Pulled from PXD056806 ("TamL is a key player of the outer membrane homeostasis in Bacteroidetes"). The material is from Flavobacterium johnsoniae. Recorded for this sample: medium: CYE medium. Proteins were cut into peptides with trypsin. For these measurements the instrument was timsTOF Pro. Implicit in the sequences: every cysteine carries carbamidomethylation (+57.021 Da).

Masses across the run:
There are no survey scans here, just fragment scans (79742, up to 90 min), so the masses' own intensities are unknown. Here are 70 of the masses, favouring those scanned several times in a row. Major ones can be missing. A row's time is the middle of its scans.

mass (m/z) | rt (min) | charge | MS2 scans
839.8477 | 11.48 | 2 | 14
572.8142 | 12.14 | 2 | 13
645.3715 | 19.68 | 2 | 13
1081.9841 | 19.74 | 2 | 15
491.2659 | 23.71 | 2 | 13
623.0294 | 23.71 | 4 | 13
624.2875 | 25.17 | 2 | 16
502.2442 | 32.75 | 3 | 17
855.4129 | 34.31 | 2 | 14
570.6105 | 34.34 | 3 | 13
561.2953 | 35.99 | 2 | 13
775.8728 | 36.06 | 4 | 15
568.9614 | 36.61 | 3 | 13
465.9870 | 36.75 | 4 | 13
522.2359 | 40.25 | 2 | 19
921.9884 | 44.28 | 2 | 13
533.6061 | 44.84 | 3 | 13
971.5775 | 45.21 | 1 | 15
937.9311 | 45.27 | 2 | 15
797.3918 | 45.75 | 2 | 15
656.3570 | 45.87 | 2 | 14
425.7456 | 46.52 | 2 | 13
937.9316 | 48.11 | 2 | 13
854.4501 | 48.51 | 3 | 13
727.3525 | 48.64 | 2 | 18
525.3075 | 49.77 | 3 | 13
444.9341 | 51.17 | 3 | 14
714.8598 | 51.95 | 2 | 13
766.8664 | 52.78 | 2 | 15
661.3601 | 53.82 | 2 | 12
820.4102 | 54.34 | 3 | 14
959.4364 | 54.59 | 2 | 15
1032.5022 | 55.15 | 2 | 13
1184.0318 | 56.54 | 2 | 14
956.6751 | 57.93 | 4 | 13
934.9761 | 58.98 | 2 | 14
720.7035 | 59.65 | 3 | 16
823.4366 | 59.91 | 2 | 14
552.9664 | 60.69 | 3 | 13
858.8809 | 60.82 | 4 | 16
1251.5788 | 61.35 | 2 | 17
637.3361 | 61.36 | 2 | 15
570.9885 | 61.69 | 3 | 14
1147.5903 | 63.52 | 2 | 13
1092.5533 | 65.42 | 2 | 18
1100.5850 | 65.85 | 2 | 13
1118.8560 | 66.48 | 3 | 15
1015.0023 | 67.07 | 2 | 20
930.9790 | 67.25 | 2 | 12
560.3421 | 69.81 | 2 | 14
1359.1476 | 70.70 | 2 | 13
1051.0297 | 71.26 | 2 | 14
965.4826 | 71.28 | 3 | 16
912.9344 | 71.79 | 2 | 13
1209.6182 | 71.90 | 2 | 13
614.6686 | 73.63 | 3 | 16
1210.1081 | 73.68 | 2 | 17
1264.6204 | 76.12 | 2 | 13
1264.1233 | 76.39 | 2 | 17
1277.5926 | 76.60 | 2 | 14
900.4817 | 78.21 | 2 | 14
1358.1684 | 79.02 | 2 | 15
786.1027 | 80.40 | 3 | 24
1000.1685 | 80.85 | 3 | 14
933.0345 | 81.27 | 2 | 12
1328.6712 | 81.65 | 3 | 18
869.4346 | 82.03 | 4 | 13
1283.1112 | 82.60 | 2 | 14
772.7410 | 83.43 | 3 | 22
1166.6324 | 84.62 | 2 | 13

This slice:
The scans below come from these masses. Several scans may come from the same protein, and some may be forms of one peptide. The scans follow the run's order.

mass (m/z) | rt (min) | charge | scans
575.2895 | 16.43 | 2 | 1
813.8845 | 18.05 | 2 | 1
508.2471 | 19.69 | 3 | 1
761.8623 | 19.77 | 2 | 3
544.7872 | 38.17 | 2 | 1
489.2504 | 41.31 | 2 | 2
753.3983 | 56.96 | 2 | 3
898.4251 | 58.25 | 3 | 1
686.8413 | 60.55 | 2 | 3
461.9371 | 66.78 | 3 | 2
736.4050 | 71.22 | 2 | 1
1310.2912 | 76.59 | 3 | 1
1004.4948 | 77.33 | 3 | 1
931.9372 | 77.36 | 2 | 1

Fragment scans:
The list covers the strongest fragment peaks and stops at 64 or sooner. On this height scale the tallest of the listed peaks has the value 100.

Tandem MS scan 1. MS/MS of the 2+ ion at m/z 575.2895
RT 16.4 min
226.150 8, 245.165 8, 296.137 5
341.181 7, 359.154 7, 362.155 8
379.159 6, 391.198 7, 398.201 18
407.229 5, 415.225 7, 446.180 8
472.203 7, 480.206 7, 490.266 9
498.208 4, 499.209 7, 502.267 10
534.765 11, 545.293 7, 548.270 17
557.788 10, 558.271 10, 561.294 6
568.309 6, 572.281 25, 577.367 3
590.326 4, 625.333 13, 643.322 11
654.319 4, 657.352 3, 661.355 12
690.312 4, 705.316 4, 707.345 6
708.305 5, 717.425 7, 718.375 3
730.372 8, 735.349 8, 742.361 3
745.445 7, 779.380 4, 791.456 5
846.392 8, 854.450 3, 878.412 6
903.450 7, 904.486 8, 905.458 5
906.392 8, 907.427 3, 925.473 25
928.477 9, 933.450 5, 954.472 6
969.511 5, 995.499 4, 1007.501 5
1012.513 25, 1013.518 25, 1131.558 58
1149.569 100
Top hit: HSALYYGNPK
Estimated confidence: 99%
Protein: Ankyrin (Fjoh_0897, A5FLI9)
Explained peaks: 296.14 b3, 341.18 y3-17, 398.20 y4-17, 415.23 y4, 572.28 b5, 735.35 b6, 854.45 y7, 925.47 y8, 995.50 y9-17, 1012.51 y9, 1013.52 y9 13C, 1149.57 precursor
Likely interfering peptide: FVDKIDSQAK (2+, m/z 575.81): 490.27 b4, 548.27 y5, 661.36 y6, 718.38 b6

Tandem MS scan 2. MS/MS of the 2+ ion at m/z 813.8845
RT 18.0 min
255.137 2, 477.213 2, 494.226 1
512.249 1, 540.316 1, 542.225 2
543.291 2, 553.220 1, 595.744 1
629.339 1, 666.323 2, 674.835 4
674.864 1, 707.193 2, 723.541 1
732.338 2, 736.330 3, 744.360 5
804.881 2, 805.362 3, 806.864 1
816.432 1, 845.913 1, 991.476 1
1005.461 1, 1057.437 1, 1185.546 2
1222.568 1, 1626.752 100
Top hit: YDKSQNFDGNVSPR
Estimated confidence: 99%
Protein: TonB-dependent receptor (Fjoh_0821, A5FLQ6)
Explained peaks: 494.23 b4, 629.34 y6, 666.32 y12-17(2+), 674.84 y12(2+), 732.34 y13(2+), 736.33 b6, 744.36 y7, 804.88 precursor-18(2+), 805.36 precursor-17(2+), 1005.46 y9, 1626.75 precursor

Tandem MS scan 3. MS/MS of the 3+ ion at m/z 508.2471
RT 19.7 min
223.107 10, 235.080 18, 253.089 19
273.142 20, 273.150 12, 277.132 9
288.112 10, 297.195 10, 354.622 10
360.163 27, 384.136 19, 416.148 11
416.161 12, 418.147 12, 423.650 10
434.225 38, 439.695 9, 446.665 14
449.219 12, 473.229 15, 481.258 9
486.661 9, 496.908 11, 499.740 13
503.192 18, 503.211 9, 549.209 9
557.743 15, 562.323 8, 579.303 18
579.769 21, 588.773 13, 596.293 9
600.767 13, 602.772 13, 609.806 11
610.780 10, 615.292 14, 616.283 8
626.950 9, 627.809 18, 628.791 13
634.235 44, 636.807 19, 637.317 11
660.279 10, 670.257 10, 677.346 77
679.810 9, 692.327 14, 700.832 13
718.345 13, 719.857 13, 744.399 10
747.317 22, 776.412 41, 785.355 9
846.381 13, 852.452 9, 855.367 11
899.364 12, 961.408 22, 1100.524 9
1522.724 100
Top hit: SYDHMLVDKSAEK
Estimated confidence: 99%
Protein: Small ribosomal subunit protein uS10 (rpsJ, A5FMY2)
Explained peaks: 223.11 a2, 273.15 y5-17(2+), 384.14 internal DHM, 434.23 y4, 481.26 internal HMLV, 503.19 b4, 562.32 y5, 579.30 y10(2+), 579.77 b10-18(2+), 588.77 b10(2+), 615.29 b11-18(2+), 627.81 y11-18(2+), 634.24 b5, 636.81 y11(2+), 677.35 y6, 679.81 b12-18(2+), 718.35 y12(2+), 747.32 b6, 776.41 y7, 846.38 b7, 961.41 b8, 1522.72 precursor

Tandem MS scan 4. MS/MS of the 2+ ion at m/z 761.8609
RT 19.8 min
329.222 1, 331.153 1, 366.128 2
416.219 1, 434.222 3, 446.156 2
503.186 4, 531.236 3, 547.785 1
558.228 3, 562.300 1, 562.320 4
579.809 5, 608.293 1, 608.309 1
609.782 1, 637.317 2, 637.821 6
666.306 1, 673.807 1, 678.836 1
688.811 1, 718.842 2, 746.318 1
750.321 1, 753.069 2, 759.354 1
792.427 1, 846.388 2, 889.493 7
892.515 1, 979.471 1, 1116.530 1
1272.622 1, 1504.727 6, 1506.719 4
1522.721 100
The same neutral mass as scan 3, in a different charge state and at about the same time. Shared peaks include that scan's b4, b7, y4 and y5.
Top hit: SYDHMLVDKSAEK
Estimated confidence: 90%
Protein: Small ribosomal subunit protein uS10 (rpsJ, A5FMY2)
Explained peaks: 366.13 b3, 416.22 y4-18, 434.22 y4, 503.19 b4, 562.32 y5, 688.81 b12(2+), 846.39 b7, 889.49 y8, 1272.62 y11, 1522.72 precursor

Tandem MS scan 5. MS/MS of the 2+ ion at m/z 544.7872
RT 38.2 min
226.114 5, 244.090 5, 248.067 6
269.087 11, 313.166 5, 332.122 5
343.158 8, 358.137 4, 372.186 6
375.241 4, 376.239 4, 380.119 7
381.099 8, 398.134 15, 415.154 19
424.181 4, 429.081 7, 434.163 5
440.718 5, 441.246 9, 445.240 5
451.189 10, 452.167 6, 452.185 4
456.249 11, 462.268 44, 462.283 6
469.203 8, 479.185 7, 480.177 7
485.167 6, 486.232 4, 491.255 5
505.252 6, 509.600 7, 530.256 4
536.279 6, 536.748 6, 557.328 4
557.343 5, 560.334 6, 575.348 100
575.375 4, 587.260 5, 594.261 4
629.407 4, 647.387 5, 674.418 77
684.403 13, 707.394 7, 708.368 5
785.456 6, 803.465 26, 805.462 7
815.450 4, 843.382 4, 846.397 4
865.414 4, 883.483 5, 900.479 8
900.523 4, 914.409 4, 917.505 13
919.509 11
Top hit: GNNEVLSSLR
Estimated confidence: 99%
Protein: Alkyl hydroperoxide reductase/ Thiol specific antioxidant/ Mal allergen (Fjoh_3383, A5FEG4)
Explained peaks: 269.09 b3-17, 358.14 internal NNE, 375.24 y3, 398.13 b4-17, 415.15 b4, 445.24 y4-17, 462.27 y4, 536.28 precursor-17(2+), 557.34 y5-18, 575.35 y5, 674.42 y6, 785.46 y7-18, 803.47 y7, 900.48 y8-17, 917.51 y8

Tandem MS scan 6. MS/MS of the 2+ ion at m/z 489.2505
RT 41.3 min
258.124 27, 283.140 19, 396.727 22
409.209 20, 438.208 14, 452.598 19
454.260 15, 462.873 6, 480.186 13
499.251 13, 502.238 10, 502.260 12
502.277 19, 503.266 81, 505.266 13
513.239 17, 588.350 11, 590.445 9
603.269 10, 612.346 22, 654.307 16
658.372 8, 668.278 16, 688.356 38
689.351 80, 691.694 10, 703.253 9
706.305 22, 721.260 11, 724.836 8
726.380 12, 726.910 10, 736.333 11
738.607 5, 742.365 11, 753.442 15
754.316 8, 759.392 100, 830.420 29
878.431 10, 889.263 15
Top hit: FAAWNVNR
Estimated confidence: 99%
Protein: TonB-dependent receptor (Fjoh_0821, A5FLQ6)
Explained peaks: 502.28 y4, 688.36 y5, 689.35 b6, 742.37 y6-17, 759.39 y6, 830.42 y7

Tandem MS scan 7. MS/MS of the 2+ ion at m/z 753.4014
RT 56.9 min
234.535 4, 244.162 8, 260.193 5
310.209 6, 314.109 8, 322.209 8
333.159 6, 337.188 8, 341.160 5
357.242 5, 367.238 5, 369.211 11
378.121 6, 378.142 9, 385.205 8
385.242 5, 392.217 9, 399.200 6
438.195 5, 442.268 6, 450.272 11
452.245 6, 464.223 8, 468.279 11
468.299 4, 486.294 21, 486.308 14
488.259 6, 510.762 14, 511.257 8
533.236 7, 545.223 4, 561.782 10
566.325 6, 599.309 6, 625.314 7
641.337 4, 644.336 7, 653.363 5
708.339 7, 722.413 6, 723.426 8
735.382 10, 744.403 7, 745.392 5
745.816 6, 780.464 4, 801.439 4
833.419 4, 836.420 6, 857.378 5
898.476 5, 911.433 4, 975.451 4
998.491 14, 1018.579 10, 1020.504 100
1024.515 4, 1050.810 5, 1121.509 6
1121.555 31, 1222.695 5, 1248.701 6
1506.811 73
Top hit: VTALTPSTVATDMAK
Estimated confidence: 90%
Protein: Short-chain dehydrogenase/reductase SDR (Fjoh_5037, A5F9T3)
Explained peaks: 244.16 a3, 367.24 b4-18, 385.24 b4, 464.22 y4, 468.28 b5-18, 486.29 b5, 510.76 y10(2+), 644.34 y13-18(2+), 735.38 y7, 744.40 precursor-18(2+), 836.42 y8, 1020.50 y10, 1121.56 y11

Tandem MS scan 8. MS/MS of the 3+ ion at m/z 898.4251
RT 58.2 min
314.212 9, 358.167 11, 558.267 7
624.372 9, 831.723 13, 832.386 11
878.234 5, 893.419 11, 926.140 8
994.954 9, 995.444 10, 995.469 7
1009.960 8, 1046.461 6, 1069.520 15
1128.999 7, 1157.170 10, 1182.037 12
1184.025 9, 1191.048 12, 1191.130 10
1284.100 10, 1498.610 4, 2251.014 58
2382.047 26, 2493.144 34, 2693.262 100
Top hit: SLIEDFGCNADYKNNAQENLIHK
Estimated confidence: 90%
Protein: Ankyrin (Fjoh_0897, A5FLI9)
Explained peaks: 314.21 b3, 558.27 b5, 624.37 y5, 994.95 y17(2+), 1182.04 y20-17(2+), 2251.01 y19, 2493.14 y21

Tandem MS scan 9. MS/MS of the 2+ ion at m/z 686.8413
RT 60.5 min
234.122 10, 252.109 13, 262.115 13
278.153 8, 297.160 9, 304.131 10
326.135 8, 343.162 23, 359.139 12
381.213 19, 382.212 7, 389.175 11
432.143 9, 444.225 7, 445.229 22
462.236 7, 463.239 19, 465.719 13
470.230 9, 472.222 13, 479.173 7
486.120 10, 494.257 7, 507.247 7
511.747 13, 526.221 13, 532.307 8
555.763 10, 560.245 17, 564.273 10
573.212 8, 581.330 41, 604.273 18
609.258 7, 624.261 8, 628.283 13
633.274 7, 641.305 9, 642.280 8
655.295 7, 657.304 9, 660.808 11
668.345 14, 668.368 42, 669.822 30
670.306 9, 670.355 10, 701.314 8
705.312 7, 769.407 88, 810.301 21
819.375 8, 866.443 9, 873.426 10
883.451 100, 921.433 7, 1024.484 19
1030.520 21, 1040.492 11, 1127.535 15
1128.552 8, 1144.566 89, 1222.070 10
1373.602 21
Top hit: EVNFNTSSISFK
Estimated confidence: 99%
Protein: TonB-dependent receptor (Fjoh_0821, A5FLQ6)
Explained peaks: 326.14 b3-17, 343.16 b3, 381.21 y3, 472.22 b4-18, 507.25 y9-17(2+), 564.27 y10-17(2+), 581.33 y5, 604.27 b5, 668.37 y6, 769.41 y7, 883.45 y8, 1030.52 y9, 1127.54 y10-17, 1144.57 y10

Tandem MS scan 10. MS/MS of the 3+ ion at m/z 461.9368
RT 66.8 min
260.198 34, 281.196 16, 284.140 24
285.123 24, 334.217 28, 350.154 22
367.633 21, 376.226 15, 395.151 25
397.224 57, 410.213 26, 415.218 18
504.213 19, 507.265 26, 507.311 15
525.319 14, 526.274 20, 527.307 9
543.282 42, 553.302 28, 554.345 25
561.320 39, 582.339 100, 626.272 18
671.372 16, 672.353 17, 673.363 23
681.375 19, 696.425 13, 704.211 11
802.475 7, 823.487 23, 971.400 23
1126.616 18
Top hit: GKLPWIQVSDLK
Estimated confidence: 90%
Protein: Alkyl hydroperoxide reductase/ Thiol specific antioxidant/ Mal allergen (Fjoh_3383, A5FEG4)
Explained peaks: 260.20 y2, 281.20 b3-18, 397.22 internal LPW, 415.22 internal VSDL, 525.32 internal KLPW, 554.35 a5, 561.32 y5, 582.34 b5, 671.37 y6-18, 672.35 y6-17, 802.48 y7, 823.49 b7

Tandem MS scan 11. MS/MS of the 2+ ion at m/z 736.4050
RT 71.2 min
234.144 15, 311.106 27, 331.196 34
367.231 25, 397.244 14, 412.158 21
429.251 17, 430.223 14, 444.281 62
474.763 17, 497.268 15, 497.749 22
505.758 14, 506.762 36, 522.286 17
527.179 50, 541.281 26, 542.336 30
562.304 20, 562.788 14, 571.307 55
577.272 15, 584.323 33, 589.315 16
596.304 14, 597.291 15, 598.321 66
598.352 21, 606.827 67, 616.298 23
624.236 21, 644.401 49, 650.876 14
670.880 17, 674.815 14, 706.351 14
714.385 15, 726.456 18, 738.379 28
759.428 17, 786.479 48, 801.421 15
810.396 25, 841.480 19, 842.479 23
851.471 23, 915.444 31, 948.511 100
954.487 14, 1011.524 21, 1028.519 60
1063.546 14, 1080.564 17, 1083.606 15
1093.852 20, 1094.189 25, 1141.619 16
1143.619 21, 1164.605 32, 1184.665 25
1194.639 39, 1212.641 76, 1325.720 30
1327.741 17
Top hit: ELEDKVNSLLAIQ
Estimated confidence: 99%
Protein: Alkyl hydroperoxide reductase/ Thiol specific antioxidant/ Mal allergen (Fjoh_3383, A5FEG4)
Explained peaks: 331.20 y3, 444.28 y4, 505.76 b9-18(2+), 562.30 b10-18(2+), 562.79 b10-17(2+), 571.31 b10(2+), 597.29 b5-18, 598.32 b11-17(2+), 606.83 b11(2+), 644.40 y6, 810.40 b7-18, 915.44 b8, 1028.52 b9, 1083.61 y10-17, 1141.62 b10, 1194.64 b11-18, 1212.64 b11, 1325.72 b12

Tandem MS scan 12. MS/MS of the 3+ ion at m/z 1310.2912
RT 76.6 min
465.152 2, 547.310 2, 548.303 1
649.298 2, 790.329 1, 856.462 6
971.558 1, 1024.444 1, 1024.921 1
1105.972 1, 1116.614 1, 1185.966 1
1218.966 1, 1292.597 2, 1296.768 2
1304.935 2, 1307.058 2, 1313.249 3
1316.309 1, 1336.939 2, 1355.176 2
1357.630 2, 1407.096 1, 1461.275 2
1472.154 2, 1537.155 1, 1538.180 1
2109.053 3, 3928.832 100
Top hit: SMTGGSVGHAMNQNYDGLNIYGDEVTTFIPNVGQVSR
Estimated confidence: 60%
Protein: TonB-dependent receptor (Fjoh_0821, A5FLQ6), if the peptide is right
Explained peaks: 856.46 y8, 1024.44 b20(2+), 1105.97 b21(2+), 1116.61 y10, 1407.10 b27(2+), 1472.15 b28-17(2+), 1537.16 b29(2+), 2109.05 y19

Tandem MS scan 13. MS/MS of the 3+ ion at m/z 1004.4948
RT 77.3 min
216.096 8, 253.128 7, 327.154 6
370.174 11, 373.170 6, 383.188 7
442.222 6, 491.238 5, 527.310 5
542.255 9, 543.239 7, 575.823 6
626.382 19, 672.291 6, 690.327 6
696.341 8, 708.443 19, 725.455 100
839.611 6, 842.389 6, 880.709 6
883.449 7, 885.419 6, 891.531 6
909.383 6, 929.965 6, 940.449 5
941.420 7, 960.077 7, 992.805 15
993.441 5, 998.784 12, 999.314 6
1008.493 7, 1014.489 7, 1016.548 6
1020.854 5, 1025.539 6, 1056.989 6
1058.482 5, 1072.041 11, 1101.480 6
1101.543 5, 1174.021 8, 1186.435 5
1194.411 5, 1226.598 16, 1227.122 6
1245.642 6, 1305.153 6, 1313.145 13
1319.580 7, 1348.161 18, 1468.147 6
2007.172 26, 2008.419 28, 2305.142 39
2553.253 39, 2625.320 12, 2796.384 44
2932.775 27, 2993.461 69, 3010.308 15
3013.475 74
Top hit: NTTAATFYDGLENLKEVNFNTSSISFK
Estimated confidence: 60%
Protein: TonB-dependent receptor (Fjoh_0821, A5FLQ6), if the peptide is right
Explained peaks: 216.10 b2, 370.17 b4-18, 442.22 y8(2+), 542.26 b6-18, 543.24 b6-17, 883.45 y8, 1226.60 y21(2+), 1348.16 y24(2+), 2305.14 y20, 2553.25 y22, 2796.38 y25

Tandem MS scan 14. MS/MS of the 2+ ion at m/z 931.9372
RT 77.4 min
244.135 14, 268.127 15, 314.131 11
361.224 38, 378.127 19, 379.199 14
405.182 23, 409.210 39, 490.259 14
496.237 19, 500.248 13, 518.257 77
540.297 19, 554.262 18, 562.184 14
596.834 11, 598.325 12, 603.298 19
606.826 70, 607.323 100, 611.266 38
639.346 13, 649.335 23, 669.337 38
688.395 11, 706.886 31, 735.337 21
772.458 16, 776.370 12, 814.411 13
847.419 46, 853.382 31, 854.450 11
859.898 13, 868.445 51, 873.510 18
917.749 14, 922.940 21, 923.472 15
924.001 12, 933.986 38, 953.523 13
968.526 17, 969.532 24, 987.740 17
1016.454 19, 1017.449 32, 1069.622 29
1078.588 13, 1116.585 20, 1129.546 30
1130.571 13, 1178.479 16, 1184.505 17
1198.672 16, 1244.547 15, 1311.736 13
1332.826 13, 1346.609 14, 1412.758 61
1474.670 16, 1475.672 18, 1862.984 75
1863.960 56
Top hit: AGFIETDIYELDSFDK
Estimated confidence: 99%
Protein: Ankyrin (Fjoh_0897, A5FLI9)
Explained peaks: 409.21 y3, 496.24 y4, 500.25 b5-18, 518.26 b5, 611.27 y5, 847.42 b8, 853.38 y7, 922.94 precursor-18(2+), 1016.45 y8, 1129.55 y9, 1244.55 y10, 1474.67 y12, 1475.67 y12 13C

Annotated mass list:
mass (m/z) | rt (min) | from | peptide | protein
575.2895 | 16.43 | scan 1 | HSALYYGNPK | Ankyrin (A5FLI9)
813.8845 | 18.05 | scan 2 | YDKSQNFDGNVSPR | TonB-dependent receptor (A5FLQ6)
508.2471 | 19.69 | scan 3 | SYDHMLVDKSAEK | rpsJ
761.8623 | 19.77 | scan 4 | SYDHMLVDKSAEK | rpsJ
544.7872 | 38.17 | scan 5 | GNNEVLSSLR | Alkyl hydroperoxide reductase/ Thiol specific antioxidant/ Mal allergen (A5FEG4)
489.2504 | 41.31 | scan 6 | FAAWNVNR | TonB-dependent receptor (A5FLQ6)
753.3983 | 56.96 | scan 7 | VTALTPSTVATDMAK | Short-chain dehydrogenase/reductase SDR (A5F9T3)
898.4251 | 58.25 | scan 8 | SLIEDFGCNADYKNNAQENLIHK | Ankyrin (A5FLI9)
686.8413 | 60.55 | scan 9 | EVNFNTSSISFK | TonB-dependent receptor (A5FLQ6)
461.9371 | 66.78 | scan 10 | GKLPWIQVSDLK | Alkyl hydroperoxide reductase/ Thiol specific antioxidant/ Mal allergen (A5FEG4)
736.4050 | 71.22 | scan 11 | ELEDKVNSLLAIQ | Alkyl hydroperoxide reductase/ Thiol specific antioxidant/ Mal allergen (A5FEG4)
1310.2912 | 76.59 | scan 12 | SMTGGSVGHAMNQNYDGLNIYGDEVTTFIPNVGQVSR (uncertain) | TonB-dependent receptor (A5FLQ6), if the peptide is right
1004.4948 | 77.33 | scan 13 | NTTAATFYDGLENLKEVNFNTSSISFK (uncertain) | TonB-dependent receptor (A5FLQ6), if the peptide is right
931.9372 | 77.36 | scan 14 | AGFIETDIYELDSFDK | Ankyrin (A5FLI9)

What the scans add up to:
- Scans 1, 8 and 14: 3 peptides of Ankyrin (Fjoh_0897, A5FLI9). These scans cover residues 60-75, 130-152 and 286-295 of its 393 residues.
- Scans 2, 6 and 9: 3 peptides of TonB-dependent receptor (Fjoh_0821, A5FLQ6). These scans cover residues 145-156, 417-424 and 586-599 of its 929 residues. Scans 12 and 13 may belong here too.
- Scans 5, 10 and 11: 3 peptides of Alkyl hydroperoxide reductase/ Thiol specific antioxidant/ Mal allergen (Fjoh_3383, A5FEG4). These scans cover residues 41-50, 105-116 and 152-164 of its 164 residues.